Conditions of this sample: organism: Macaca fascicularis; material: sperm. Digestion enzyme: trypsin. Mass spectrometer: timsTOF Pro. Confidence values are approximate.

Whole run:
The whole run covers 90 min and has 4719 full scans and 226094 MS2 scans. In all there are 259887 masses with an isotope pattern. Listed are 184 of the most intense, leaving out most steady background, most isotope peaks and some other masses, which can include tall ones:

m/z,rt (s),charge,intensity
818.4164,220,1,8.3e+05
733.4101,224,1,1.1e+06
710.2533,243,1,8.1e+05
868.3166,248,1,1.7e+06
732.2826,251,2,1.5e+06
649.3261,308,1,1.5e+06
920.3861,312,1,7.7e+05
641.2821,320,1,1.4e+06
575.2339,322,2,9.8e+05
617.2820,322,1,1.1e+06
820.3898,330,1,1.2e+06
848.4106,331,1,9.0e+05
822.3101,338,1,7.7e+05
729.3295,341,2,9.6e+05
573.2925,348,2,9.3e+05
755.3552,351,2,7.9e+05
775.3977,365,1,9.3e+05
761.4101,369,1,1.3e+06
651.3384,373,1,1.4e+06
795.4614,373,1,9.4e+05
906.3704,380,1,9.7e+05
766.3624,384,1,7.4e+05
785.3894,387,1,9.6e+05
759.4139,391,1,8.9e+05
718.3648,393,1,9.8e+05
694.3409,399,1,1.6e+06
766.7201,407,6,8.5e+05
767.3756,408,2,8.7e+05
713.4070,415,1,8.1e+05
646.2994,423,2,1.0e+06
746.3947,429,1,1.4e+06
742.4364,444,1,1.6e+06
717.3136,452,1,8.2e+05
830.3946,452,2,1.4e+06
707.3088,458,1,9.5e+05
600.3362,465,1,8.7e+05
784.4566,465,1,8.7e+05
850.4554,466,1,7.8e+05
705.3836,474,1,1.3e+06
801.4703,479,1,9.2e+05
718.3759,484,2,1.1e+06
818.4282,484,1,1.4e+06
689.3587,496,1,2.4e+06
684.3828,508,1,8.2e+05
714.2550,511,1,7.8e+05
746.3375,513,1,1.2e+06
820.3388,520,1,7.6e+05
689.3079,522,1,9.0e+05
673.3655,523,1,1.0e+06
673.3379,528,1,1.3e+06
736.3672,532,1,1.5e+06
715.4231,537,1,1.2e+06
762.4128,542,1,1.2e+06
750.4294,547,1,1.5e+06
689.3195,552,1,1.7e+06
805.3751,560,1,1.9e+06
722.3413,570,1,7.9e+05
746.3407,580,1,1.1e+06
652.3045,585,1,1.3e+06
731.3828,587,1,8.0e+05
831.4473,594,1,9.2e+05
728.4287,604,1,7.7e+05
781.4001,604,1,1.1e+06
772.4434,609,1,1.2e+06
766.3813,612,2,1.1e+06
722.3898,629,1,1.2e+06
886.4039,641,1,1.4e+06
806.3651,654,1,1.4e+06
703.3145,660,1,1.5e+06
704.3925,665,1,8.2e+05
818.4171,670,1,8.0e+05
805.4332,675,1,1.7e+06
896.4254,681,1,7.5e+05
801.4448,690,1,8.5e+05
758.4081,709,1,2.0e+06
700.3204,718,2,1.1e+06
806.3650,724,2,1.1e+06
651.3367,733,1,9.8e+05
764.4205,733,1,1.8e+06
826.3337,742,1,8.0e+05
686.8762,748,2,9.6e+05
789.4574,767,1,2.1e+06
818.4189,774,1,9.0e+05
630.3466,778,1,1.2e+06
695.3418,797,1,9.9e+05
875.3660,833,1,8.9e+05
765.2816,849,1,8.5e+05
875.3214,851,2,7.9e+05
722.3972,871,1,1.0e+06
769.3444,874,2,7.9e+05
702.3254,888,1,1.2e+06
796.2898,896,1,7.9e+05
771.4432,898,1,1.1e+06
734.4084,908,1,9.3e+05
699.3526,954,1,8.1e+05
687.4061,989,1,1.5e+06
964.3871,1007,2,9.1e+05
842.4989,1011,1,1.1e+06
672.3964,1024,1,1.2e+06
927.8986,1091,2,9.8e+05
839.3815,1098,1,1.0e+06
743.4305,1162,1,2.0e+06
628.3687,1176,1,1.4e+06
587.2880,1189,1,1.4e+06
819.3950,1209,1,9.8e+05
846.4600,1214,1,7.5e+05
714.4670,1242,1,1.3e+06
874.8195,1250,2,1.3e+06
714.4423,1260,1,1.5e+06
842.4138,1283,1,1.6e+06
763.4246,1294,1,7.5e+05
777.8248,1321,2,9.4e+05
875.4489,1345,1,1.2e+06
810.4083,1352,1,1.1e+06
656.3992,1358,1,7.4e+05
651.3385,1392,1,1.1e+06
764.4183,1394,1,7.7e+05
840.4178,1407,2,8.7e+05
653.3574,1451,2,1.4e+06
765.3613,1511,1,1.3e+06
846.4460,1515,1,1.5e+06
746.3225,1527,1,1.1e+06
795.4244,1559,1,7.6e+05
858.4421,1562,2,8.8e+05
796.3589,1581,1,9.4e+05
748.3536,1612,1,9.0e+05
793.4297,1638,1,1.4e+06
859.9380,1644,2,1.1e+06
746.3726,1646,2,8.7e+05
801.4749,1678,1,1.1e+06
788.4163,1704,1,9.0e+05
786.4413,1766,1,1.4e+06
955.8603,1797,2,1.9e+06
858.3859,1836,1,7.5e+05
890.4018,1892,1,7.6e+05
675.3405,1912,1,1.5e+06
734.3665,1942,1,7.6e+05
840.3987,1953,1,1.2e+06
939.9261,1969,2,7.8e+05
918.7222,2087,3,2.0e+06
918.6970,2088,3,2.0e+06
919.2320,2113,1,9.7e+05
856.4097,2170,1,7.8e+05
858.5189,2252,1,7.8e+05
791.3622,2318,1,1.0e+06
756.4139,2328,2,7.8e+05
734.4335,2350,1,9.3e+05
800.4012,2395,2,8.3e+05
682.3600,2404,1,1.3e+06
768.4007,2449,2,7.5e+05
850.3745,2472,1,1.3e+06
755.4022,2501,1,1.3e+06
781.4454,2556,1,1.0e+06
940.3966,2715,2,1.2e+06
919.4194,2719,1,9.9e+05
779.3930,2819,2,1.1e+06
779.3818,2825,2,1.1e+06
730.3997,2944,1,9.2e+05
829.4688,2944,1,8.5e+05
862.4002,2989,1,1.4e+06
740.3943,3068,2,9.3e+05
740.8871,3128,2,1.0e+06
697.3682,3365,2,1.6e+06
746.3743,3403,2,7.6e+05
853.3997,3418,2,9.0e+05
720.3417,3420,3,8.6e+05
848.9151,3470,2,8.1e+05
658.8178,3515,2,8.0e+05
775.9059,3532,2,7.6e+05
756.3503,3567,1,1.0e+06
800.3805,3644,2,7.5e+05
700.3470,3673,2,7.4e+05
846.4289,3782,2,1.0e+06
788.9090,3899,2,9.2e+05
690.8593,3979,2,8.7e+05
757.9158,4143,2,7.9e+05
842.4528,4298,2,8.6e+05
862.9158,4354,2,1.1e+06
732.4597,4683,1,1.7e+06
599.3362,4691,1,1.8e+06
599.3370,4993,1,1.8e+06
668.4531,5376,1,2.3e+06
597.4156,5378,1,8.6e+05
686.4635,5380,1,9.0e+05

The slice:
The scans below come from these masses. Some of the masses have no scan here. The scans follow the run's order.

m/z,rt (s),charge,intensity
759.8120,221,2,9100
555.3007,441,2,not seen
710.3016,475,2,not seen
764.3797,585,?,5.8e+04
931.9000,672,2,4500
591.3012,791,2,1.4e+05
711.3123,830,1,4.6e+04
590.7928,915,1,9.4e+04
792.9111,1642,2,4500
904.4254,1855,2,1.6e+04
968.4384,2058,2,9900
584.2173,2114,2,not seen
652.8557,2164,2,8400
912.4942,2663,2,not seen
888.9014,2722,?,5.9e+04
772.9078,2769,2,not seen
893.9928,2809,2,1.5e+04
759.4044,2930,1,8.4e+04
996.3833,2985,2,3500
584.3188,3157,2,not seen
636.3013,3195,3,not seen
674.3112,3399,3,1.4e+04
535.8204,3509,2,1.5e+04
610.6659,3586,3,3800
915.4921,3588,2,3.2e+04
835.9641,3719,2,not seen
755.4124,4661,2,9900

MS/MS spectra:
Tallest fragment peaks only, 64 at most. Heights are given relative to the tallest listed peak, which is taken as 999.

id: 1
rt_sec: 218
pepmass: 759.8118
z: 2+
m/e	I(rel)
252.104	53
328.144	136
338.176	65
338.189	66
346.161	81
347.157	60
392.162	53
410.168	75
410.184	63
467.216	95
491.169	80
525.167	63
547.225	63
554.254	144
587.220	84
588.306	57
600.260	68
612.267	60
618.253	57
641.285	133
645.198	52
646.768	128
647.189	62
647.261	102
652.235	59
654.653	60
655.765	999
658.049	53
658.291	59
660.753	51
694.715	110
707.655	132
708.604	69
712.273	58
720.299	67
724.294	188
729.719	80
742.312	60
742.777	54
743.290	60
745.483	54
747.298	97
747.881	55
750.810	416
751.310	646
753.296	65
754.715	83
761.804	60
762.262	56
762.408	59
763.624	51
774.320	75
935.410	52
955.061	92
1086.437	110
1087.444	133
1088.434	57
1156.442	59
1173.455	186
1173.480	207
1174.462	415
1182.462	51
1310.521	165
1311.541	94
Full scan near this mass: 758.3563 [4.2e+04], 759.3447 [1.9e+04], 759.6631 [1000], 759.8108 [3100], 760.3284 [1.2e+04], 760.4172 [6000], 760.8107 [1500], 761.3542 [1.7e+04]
Proposed sequence: AHHSGQEMSSEYR
Confidence: secure, 99%
Marked peaks:
  328.144 b3-H2O
  338.176 y2
  346.161 b3
  467.216 y3
  554.254 y4
  600.260 b6-H2O
  641.285 y5
  646.768 y11-H2O++
  647.261 y11-NH3++
  655.765 y11++
  724.294 y12++
  747.298 b7
  750.810 precursor-H2O++
  751.310 precursor-NH3++
  1086.437 y9
  1087.444 y9 isotope
  1156.442 y10-NH3
  1173.480 y10
  1310.521 y11

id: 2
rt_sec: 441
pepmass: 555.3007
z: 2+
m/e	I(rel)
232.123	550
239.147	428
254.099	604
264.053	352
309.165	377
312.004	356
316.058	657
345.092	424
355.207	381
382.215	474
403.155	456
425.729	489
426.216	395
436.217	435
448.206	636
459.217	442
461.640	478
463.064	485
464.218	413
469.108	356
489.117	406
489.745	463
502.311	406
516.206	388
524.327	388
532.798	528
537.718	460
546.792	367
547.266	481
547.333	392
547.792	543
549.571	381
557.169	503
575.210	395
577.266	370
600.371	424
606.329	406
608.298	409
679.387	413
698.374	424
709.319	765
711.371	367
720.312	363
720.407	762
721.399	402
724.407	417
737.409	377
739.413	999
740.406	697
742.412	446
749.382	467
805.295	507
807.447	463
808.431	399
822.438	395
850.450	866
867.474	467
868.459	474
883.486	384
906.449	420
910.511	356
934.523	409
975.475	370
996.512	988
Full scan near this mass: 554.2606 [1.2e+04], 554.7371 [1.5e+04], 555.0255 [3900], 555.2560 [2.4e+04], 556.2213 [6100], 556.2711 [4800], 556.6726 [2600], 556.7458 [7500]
Proposed sequence: IEQSQHIVR
Confidence: probable, 95%
Marked peaks:
  425.729 y7-NH3++
  524.327 y4
  546.792 precursor-NH3++
  721.399 y6-H2O
  739.413 y6
  850.450 y7-NH3
  867.474 y7
  996.512 y8

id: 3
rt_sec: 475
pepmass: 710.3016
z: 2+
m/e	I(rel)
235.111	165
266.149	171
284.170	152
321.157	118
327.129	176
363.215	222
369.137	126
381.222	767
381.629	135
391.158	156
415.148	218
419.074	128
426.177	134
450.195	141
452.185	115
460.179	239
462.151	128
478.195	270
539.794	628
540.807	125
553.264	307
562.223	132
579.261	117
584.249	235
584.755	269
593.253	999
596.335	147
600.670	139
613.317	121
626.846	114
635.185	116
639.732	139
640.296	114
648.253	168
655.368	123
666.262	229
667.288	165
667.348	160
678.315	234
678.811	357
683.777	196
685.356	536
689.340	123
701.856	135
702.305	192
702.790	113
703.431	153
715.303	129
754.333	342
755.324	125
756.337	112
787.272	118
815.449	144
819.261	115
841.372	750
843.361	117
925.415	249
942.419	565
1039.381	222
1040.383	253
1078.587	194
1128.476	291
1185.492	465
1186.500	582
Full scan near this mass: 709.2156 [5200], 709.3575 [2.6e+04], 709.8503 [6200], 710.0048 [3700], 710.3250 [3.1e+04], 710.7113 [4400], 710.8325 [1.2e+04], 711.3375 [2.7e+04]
Proposed sequence: SFGGETSNSGDPHK
Confidence: secure, 99%
Marked peaks:
  235.111 b2
  284.170 y2
  381.222 y3
  391.158 int FGGE
  450.195 a5
  460.179 b5-H2O
  478.195 b5
  553.264 y5
  584.249 y12-H2O++
  584.755 y12-H2O++ isotope
  593.253 y12++
  640.296 y6
  648.253 b7-H2O
  666.262 b7
  754.333 y7
  841.372 y8
  942.419 y9
  1039.381 b11
  1040.383 b11 isotope
  1128.476 y11
  1185.492 y12
  1186.500 y12 isotope

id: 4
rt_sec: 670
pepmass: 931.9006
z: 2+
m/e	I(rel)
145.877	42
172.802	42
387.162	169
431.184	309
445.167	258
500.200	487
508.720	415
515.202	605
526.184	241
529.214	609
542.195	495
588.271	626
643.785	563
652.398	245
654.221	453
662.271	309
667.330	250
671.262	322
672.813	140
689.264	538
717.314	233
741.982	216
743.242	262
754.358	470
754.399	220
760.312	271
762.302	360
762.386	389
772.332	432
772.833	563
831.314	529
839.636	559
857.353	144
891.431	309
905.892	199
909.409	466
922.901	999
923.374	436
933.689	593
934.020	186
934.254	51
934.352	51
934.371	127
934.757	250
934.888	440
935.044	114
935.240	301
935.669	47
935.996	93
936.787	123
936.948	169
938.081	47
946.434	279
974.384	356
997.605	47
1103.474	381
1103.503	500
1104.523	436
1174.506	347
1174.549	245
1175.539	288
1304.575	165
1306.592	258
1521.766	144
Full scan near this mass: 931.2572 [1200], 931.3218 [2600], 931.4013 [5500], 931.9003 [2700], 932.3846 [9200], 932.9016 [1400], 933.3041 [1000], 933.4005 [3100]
Proposed sequence: GSSAQEEAPDHSYESLR
Confidence: favoured, 80%
Marked peaks:
  431.184 b5
  643.785 y11-NH3++
  667.330 y5
  671.262 b7-H2O
  689.264 b7
  754.358 y6
  760.312 b8
  772.332 y13-NH3++
  772.833 y13-NH3++ isotope
  857.353 b9
  891.431 y7
  922.901 precursor-H2O++
  923.374 precursor-NH3++
  1103.503 y9
  1174.549 y10

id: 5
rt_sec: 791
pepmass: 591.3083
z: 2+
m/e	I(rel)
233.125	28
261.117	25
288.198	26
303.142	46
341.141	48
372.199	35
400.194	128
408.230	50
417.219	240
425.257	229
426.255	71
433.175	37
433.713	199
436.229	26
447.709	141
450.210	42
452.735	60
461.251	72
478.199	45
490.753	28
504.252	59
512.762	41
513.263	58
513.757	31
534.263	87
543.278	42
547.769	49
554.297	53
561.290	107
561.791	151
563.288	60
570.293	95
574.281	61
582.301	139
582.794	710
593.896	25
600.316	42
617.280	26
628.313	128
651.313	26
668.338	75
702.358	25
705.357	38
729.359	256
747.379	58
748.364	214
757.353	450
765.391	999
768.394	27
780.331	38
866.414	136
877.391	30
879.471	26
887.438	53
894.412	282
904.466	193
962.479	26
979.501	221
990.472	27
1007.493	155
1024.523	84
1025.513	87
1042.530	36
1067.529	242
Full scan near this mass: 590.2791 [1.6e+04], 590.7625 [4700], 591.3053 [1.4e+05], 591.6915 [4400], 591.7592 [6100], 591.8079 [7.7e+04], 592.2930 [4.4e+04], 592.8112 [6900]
Proposed sequence: RKPMDEHLR
Confidence: uncertain, 60%
Marked peaks:
  288.198 y2
  408.230 y3-NH3
  425.257 y3
  447.709 b7++
  504.252 b8++
  513.263 y8++
  554.297 y4
  582.301 precursor-H2O++
  582.794 precursor-NH3++
  600.316 a5
  628.313 b5
  651.313 y5-H2O
  729.359 a6
  757.353 b6
  866.414 a7
  877.391 b7-NH3
  894.412 b7
  979.501 a8
  990.472 b8-NH3
  1007.493 b8
  1025.513 y8

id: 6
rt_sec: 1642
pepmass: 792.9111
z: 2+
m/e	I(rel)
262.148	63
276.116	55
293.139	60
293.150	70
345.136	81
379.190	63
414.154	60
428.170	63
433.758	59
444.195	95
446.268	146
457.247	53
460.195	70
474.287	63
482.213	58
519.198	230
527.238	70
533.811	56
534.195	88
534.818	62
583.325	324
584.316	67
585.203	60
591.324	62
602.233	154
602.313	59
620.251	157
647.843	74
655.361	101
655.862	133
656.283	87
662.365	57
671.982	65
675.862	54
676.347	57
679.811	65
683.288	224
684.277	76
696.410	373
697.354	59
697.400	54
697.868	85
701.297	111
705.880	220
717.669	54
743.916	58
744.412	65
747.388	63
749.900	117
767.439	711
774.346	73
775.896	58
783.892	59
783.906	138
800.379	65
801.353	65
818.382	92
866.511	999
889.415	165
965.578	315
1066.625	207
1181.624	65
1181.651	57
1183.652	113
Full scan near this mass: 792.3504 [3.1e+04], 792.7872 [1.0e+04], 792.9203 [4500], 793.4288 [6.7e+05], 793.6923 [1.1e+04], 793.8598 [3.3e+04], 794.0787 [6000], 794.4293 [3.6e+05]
Proposed sequence: unknown

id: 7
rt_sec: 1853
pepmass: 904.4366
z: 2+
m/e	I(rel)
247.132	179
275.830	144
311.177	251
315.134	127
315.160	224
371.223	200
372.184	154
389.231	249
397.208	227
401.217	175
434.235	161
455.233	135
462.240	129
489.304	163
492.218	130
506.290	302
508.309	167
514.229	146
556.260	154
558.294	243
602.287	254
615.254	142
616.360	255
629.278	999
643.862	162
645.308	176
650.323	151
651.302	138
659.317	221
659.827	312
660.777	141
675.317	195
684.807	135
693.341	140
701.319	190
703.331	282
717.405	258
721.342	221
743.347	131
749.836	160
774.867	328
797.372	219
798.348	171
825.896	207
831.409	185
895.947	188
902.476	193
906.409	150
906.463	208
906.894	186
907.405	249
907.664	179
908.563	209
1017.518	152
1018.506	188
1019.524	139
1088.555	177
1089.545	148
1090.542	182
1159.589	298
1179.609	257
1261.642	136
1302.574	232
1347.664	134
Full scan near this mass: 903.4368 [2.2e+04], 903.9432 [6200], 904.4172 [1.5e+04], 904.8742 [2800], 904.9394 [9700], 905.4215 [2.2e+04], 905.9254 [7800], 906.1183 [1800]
Proposed sequence: FIC[Carbamidomethyl]AHPASMSVTPVYK
Confidence: probable, 90%
Marked peaks:
  492.218 b4
  506.290 y4
  629.278 b5
  650.323 y12-NH3++
  797.372 b7
  831.409 b15++
  895.947 precursor-NH3++
  906.463 y8-H2O
  1179.609 y11
  1302.574 b12
Apparently also in the isolation window: SQVFSTAADGQTQVEIK, charge 2, m/z 904.95; its peaks: b3 315.160, y3 389.231, y5 616.360, y6 717.405, b7 721.342, b9 907.405, y13 1347.664

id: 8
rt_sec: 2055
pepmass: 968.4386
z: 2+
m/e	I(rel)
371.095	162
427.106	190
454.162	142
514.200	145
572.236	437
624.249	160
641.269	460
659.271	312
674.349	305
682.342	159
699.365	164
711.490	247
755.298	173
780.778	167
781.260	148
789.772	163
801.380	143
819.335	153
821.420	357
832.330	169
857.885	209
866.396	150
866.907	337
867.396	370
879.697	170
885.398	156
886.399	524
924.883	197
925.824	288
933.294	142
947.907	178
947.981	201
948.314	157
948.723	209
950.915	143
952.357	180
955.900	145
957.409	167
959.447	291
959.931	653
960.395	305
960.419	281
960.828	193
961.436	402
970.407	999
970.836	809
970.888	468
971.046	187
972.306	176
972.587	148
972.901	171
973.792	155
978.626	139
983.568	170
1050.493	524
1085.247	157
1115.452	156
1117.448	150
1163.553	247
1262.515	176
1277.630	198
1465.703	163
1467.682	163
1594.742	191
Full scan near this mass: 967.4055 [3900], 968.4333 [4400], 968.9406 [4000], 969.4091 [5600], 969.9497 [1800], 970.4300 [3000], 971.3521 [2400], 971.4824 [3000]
Proposed sequence: GFHETSNINDFSAGVANR
Confidence: probable, 90%
Marked peaks:
  572.236 b5
  641.269 b6-H2O
  659.271 b6
  674.349 y7
  755.298 b7-H2O
  821.420 y8
  857.885 y16-NH3++
  866.396 y16++
  886.399 b8
  959.447 precursor-H2O++
  959.931 precursor-NH3++
  1050.493 y10
  1115.452 b10
  1163.553 y11
  1262.515 b11
  1277.630 y12
  1465.703 y14
  1594.742 y15

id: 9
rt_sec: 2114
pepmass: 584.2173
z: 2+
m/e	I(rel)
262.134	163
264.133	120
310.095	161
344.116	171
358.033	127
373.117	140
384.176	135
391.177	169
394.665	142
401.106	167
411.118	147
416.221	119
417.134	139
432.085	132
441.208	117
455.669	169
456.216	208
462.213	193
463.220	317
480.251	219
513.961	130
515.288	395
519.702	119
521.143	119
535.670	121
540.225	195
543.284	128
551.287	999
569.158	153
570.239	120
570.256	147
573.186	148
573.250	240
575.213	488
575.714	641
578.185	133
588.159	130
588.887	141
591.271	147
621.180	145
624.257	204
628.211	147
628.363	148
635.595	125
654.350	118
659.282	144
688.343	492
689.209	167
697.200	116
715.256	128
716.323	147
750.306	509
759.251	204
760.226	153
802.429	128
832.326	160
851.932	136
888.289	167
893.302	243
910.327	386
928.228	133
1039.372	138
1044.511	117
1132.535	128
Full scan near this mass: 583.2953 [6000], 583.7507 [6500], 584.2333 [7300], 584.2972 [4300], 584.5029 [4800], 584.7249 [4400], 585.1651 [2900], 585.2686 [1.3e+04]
Proposed sequence: QEC[Carbamidomethyl]C[Carbamidomethyl]QAEDK
Confidence: secure, 99%
Marked peaks:
  262.134 y2
  391.177 y3
  401.106 b3-NH3
  455.669 y7++
  462.213 y4
  573.250 y5-NH3
  575.213 precursor-H2O++
  575.714 precursor-H2O++ isotope
  750.306 y6
  759.251 b6-H2O
  760.226 b6-NH3
  888.289 b7-H2O
  893.302 y7-NH3
  910.327 y7
  1039.372 y8

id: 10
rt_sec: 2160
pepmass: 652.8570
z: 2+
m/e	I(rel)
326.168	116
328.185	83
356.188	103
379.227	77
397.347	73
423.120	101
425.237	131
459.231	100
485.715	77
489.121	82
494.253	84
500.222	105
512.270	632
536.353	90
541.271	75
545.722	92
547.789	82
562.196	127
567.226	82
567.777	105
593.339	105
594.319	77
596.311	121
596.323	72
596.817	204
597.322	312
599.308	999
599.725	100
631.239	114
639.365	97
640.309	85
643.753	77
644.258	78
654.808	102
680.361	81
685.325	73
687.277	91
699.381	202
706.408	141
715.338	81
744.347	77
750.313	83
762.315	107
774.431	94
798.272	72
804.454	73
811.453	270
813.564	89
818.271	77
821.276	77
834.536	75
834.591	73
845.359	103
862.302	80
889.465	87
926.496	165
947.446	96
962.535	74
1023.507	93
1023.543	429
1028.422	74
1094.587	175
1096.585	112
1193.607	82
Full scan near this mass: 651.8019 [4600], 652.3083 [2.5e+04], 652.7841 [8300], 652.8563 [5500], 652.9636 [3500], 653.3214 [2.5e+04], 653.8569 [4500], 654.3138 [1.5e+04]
Proposed sequence: IPAPDIVPTPER
Confidence: secure, 99%
Marked peaks:
  326.168 int PDI
  328.185 int DIV
  379.227 b4
  425.237 int PDIV
  494.253 b5
  512.270 y9++
  547.789 y10++
  596.323 y11++
  599.308 y5
  680.361 y6-H2O
  706.408 b7
  811.453 y7
  926.496 y8
  1023.543 y9
  1094.587 y10

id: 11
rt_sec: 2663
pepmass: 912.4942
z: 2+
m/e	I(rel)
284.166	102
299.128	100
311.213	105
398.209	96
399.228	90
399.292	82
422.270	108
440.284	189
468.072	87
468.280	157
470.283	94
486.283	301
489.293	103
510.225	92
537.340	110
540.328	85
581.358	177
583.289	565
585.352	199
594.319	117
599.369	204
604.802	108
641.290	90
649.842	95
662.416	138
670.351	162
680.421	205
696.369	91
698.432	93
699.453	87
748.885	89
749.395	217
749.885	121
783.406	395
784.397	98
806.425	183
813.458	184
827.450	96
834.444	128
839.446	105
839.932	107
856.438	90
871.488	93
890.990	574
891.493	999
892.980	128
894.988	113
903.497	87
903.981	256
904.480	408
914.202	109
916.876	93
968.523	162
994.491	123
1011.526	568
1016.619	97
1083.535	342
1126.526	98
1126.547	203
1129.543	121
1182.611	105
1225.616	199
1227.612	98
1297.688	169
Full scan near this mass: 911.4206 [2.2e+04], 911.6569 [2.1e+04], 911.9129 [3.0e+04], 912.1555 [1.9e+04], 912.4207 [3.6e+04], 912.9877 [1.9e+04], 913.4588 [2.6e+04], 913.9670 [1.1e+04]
Proposed sequence: LTLSALVDGK[Carbamyl]SINAGGHK
Confidence: probable, 90%
Marked peaks:
  284.166 y2
  398.209 y4
  468.280 b5-H2O
  486.283 b5
  581.358 b6-H2O
  583.289 y6
  599.369 b6
  604.802 y12-NH3++
  680.421 b7-H2O
  696.369 y7
  698.432 b7
  748.885 y15++
  783.406 y8
  813.458 b8
  839.446 b17++
  903.497 precursor-H2O++
  903.981 precursor-NH3++
  904.480 precursor-NH3++ isotope
  994.491 y10-NH3
  1011.526 y10
  1126.547 y11
  1225.616 y12

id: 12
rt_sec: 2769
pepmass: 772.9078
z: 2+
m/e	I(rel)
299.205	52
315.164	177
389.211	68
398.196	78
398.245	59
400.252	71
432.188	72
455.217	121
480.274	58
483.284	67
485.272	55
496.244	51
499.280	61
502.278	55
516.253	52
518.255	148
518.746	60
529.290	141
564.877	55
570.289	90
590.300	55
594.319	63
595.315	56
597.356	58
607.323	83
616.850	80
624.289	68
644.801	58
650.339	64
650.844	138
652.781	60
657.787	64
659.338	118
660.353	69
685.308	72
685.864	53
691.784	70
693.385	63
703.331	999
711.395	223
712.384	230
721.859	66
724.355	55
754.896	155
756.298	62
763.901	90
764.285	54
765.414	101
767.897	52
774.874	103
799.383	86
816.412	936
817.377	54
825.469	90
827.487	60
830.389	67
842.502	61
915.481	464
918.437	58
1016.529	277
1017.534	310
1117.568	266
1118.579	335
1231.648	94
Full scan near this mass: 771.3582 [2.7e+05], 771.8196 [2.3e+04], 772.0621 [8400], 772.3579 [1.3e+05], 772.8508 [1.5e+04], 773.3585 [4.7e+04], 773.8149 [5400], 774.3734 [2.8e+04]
Proposed sequence: LNSLTTVLGQEVDR
Confidence: secure, 99%
Marked peaks:
  315.164 b3
  389.211 y3
  518.255 y4
  529.290 b5
  607.323 y11-NH3++
  650.339 y12-H2O++
  703.331 y6
  711.395 b7-H2O
  712.384 b7-NH3
  763.901 precursor-H2O++
  799.383 y7-NH3
  816.412 y7
  825.469 b8-NH3
  915.481 y8
  1016.529 y9
  1017.534 y9 isotope
  1117.568 y10
  1118.579 y10 isotope

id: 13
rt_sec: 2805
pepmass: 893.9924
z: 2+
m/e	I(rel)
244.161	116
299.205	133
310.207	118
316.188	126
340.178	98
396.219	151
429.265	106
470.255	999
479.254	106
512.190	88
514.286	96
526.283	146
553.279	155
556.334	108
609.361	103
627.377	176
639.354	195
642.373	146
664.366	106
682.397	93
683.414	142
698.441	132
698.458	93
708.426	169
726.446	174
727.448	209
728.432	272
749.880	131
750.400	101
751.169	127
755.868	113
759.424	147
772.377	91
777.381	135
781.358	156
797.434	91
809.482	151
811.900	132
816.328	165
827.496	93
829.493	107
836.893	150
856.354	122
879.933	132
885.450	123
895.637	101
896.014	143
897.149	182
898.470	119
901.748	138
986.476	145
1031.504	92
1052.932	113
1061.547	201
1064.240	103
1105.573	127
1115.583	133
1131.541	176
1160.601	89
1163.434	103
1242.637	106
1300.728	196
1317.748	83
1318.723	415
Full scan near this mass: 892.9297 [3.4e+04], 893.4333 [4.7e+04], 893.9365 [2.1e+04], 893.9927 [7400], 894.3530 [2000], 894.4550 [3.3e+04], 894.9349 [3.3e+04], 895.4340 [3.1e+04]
Proposed sequence: KGINTLVTYDLVPEPK
Confidence: secure, 99%
Marked peaks:
  244.161 y2
  299.205 b3
  396.219 b4-NH3
  470.255 y4
  514.286 b5
  609.361 b6-H2O
  627.377 b6
  682.397 y6
  708.426 b7-H2O
  726.446 b7
  797.434 y7
  809.482 b8-H2O
  827.496 b8
  1061.547 y9
  1105.573 b10
  1160.601 y10
  1300.728 b12-NH3
  1317.748 b12

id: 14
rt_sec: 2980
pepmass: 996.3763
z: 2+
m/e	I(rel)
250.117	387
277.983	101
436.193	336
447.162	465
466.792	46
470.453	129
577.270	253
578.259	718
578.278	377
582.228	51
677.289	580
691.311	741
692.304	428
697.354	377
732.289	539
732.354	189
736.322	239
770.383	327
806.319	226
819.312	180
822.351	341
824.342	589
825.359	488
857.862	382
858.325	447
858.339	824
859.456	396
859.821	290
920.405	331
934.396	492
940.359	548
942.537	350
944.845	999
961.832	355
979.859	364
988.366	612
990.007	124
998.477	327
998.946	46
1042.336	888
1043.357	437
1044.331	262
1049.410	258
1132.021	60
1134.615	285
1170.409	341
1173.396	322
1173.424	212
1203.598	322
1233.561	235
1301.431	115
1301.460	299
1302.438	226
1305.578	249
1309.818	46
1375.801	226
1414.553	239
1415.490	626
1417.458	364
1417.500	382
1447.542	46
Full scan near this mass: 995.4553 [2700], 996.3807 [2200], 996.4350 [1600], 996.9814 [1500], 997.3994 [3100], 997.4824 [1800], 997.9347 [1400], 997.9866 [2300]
Proposed sequence: NYWINMQDC[Carbamidomethyl]WNC[Carbamidomethyl]C[Carbamidomethyl]K
Confidence: probable, 90%
Marked peaks:
  250.117 a2
  436.193 a3
  447.162 b3-NH3
  577.270 b4
  691.311 b5
  822.351 b6
  1042.336 y7
  1170.409 y8
  1301.460 y9
  1415.490 y10

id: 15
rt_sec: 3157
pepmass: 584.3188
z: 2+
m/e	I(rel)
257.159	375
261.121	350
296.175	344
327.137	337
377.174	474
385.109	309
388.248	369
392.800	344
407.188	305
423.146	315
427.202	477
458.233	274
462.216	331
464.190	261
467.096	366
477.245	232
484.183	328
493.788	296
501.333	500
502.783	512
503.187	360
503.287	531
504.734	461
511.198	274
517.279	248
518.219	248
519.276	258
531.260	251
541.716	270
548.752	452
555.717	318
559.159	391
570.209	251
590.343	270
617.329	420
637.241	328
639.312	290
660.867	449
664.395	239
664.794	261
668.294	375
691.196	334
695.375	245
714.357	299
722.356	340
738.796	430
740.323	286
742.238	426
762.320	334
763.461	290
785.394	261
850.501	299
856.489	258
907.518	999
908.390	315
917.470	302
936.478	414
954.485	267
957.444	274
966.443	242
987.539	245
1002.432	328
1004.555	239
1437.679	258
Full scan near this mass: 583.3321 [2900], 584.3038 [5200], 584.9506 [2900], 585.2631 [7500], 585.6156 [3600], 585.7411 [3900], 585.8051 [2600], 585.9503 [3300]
Proposed sequence: YPGSVYLLQK
Confidence: secure, 99%
Marked peaks:
  257.159 y2-H2O
  261.121 b2
  388.248 y3
  493.788 y9-H2O++
  501.333 y4
  502.783 y9++
  503.287 y9++ isotope
  664.395 y5
  763.461 y6
  850.501 y7
  907.518 y8
  987.539 y9-NH3
  1004.555 y9

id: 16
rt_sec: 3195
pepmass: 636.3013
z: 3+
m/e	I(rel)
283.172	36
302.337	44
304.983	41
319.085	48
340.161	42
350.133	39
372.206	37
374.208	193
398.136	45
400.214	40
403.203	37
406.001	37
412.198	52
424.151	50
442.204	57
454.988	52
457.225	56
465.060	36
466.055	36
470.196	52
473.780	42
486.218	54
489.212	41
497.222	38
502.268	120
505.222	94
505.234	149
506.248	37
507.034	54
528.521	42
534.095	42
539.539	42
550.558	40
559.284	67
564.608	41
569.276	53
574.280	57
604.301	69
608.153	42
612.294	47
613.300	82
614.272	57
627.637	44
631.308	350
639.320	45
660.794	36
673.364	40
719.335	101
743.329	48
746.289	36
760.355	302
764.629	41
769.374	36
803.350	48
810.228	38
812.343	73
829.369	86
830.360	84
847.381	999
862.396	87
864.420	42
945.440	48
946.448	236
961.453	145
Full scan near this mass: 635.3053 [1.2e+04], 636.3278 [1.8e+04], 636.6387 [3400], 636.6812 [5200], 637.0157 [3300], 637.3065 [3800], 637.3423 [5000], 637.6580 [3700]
Proposed sequence: FGSNVVDELVSEEQAQR
Confidence: secure, 99%
Marked peaks:
  374.208 y3
  400.214 int SNVV
  457.225 int VDEL
  502.268 y4
  505.234 b5
  604.301 b6
  613.300 y5-H2O
  631.308 y5
  719.335 b7
  743.329 y6-NH3
  760.355 y6
  829.369 y7-H2O
  830.360 b8-H2O
  847.381 y7
  946.448 y8
  961.453 b9

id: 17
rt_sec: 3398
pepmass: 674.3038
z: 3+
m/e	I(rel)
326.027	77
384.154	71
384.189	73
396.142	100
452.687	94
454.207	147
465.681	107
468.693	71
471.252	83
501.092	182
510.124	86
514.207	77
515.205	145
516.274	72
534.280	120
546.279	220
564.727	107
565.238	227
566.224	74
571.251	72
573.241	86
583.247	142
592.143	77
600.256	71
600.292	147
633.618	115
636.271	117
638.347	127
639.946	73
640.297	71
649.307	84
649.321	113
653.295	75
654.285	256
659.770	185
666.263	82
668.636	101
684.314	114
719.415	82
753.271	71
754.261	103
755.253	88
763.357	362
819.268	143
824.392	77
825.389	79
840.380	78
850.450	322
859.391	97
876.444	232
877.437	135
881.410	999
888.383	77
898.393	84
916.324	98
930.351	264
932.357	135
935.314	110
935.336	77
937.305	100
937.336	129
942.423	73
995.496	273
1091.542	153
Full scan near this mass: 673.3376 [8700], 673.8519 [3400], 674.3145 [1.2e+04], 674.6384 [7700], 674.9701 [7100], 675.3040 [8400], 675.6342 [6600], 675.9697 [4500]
Proposed sequence: no peptide assigned

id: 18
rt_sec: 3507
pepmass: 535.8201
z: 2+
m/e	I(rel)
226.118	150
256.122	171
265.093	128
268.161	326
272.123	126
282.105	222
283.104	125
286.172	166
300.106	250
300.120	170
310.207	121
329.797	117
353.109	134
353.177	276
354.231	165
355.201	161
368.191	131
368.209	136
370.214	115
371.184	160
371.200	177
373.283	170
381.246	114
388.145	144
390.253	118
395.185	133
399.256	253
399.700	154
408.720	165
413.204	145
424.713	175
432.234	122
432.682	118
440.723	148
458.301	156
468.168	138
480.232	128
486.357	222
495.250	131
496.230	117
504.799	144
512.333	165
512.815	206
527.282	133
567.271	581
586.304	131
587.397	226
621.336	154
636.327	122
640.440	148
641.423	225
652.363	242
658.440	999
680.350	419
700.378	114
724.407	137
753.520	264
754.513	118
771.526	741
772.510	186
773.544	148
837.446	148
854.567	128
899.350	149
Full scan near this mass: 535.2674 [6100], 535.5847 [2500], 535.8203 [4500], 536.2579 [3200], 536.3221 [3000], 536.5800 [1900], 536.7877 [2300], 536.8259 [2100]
Proposed sequence: DTT[Dehydrated]IATILLK
Confidence: uncertain, 40%
Not ruled out: DTT[Dehydrated]LATILLK - uncertain, 40%
The I/L forms fit the peaks equally well.
Marked peaks, taking the likeliest candidate:
  272.123 a3
  282.105 b3-H2O
  286.172 int IAT
  300.120 b3
  373.283 y3
  399.256 int IATI
  413.204 b4
  486.357 y4
  567.271 b6-H2O
  640.440 y6-H2O
  641.423 y6-NH3
  658.440 y6
  680.350 b7-H2O
  753.520 y7-H2O
  754.513 y7-NH3
  771.526 y7
  854.567 y8

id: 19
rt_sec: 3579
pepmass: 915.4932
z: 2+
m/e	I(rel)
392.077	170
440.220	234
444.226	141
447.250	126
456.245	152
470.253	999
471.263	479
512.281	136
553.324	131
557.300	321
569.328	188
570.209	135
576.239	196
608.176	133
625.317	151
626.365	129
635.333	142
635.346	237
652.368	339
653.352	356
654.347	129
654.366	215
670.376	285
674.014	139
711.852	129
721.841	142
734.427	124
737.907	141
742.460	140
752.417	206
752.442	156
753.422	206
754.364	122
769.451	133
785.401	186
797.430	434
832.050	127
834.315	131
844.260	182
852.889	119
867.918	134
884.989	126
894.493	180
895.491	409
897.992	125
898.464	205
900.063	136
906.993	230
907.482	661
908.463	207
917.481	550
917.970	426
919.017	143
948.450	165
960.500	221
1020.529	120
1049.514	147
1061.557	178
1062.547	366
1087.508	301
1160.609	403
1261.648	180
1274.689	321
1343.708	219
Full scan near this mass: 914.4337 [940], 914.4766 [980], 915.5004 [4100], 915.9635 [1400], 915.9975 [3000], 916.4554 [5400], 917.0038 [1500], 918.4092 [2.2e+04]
Proposed sequence: K[Carbamyl]GINTLVTYDLVPEPK
Confidence: uncertain, 40%
Marked peaks:
  456.245 b4
  470.253 y4
  557.300 b5
  569.328 y5
  652.368 b6-H2O
  653.352 b6-NH3
  670.376 b6
  752.442 b7-NH3
  769.451 b7
  785.401 b14-NH3++
  797.430 y7
  906.993 precursor-NH3++
  960.500 y8
  1061.557 y9
  1160.609 y10
  1261.648 b11
  1343.708 b12-NH3

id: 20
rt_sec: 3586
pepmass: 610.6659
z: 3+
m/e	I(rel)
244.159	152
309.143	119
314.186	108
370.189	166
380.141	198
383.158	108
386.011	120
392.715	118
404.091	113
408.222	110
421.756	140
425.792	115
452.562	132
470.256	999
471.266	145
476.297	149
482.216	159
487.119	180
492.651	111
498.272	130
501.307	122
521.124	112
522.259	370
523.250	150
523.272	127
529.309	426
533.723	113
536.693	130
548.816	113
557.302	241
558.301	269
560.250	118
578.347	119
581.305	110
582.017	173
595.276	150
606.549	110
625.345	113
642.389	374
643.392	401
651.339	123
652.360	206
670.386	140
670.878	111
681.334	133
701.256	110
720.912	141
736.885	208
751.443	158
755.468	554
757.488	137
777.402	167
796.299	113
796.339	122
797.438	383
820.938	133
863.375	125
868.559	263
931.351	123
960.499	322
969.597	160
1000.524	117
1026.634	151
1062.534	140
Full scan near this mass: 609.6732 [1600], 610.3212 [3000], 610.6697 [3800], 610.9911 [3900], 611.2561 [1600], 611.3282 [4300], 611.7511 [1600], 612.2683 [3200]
Proposed sequence: K[Carbamyl]GINTLVTYDLVPEPK
Confidence: uncertain, 40%
Marked peaks:
  380.141 int TYD
  470.256 y4
  529.309 a5
  557.302 b5
  642.389 a6
  670.386 b6
  751.443 b7-H2O
  797.438 y7
  820.938 y15-H2O++
  960.499 y8

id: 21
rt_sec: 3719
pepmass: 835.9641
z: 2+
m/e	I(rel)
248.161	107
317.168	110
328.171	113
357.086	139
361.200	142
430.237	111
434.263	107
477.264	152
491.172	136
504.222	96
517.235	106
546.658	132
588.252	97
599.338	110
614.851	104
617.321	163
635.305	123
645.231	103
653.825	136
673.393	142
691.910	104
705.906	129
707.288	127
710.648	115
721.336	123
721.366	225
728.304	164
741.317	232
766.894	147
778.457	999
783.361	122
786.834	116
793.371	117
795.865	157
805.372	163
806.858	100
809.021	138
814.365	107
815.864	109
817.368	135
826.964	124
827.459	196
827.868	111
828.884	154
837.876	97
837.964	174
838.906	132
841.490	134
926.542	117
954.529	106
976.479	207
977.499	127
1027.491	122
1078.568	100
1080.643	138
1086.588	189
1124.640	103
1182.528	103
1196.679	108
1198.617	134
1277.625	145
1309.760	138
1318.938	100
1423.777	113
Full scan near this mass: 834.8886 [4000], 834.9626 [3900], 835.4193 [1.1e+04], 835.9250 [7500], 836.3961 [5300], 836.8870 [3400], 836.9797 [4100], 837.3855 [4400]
Proposed sequence: DPILYRPVAVALDTK
Confidence: uncertain, 60%
Marked peaks:
  248.161 y2
  673.393 y12++
  778.457 y14++
  826.964 precursor-H2O++
  827.459 precursor-NH3++
  926.542 a8
  954.529 b8
  1124.640 b10
  1423.777 b13

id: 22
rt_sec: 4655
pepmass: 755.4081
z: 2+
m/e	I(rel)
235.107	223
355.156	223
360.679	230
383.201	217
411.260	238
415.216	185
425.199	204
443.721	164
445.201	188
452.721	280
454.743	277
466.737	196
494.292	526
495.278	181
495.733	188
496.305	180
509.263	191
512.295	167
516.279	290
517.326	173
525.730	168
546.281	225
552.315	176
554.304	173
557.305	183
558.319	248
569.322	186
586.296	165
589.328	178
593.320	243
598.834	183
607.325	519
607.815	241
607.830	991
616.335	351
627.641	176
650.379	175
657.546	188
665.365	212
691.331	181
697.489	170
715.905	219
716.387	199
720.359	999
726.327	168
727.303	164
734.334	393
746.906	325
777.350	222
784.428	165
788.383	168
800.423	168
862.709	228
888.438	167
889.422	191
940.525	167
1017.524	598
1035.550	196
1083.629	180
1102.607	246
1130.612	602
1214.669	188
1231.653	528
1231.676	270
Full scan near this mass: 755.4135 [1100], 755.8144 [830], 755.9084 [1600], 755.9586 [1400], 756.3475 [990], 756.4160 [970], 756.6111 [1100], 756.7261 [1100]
Proposed sequence: KSQATGFPSLITIF
Confidence: uncertain, 45%
Marked peaks:
  360.679 b7++
  443.721 b9-H2O++
  452.721 b9++
  509.263 b10++
  516.279 b5
  557.305 b11-NH3++
  607.325 b12-H2O++
  607.830 b12-NH3++
  616.335 b12++
  720.359 b7
  746.906 precursor-NH3++
  1017.524 b10
  1130.612 b11
  1231.676 b12

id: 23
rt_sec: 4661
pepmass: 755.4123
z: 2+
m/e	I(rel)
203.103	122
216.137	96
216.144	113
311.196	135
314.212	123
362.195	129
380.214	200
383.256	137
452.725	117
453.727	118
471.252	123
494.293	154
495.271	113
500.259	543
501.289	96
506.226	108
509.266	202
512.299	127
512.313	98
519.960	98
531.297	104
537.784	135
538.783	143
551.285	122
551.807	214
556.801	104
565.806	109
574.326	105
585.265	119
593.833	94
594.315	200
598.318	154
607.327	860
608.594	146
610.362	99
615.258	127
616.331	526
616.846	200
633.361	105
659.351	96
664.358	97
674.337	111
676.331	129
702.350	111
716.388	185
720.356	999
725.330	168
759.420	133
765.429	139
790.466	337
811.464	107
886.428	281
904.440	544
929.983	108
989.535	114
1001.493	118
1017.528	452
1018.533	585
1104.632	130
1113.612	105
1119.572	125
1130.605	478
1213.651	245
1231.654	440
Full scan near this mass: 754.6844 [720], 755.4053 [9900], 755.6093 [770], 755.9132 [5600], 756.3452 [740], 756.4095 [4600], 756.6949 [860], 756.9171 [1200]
Proposed sequence: KSQATGFPSLITIF
Confidence: probable, 85%
Marked peaks:
  380.214 y3
  452.725 b9++
  500.259 b10-H2O++
  509.266 b10++
  512.299 int PSLIT
  556.801 b11-H2O++
  565.806 b11++
  607.327 b12-H2O++
  616.331 b12++
  664.358 b13-NH3++
  702.350 b7-H2O
  720.356 b7
  790.466 y7
  886.428 b9-H2O
  904.440 b9
  989.535 a10
  1017.528 b10
  1130.605 b11
  1213.651 b12-H2O
  1231.654 b12

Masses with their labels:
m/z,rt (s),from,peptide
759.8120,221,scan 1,AHHSGQEMSSEYR
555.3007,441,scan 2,IEQSQHIVR
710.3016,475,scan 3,SFGGETSNSGDPHK
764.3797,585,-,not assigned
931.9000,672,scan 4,GSSAQEEAPDHSYESLR (uncertain)
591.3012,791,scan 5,RKPMDEHLR (uncertain)
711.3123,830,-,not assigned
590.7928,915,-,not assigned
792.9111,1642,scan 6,not assigned
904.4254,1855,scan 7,FIC[Carbamidomethyl]AHPASMSVTPVYK
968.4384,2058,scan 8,GFHETSNINDFSAGVANR
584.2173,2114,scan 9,QEC[Carbamidomethyl]C[Carbamidomethyl]QAEDK
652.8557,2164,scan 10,IPAPDIVPTPER
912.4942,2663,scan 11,LTLSALVDGK[Carbamyl]SINAGGHK
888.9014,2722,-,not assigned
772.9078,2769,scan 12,LNSLTTVLGQEVDR
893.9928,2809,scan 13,KGINTLVTYDLVPEPK
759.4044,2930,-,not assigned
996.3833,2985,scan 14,NYWINMQDC[Carbamidomethyl]WNC[Carbamidomethyl]C[Carbamidomethyl]K
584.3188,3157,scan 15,YPGSVYLLQK
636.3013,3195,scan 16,FGSNVVDELVSEEQAQR
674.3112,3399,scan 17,not assigned
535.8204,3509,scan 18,DTT[Dehydrated]IATILLK (only a guess)
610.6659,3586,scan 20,K[Carbamyl]GINTLVTYDLVPEPK (only a guess)
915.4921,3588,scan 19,K[Carbamyl]GINTLVTYDLVPEPK (only a guess)
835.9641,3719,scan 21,DPILYRPVAVALDTK (uncertain)
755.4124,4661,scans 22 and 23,KSQATGFPSLITIF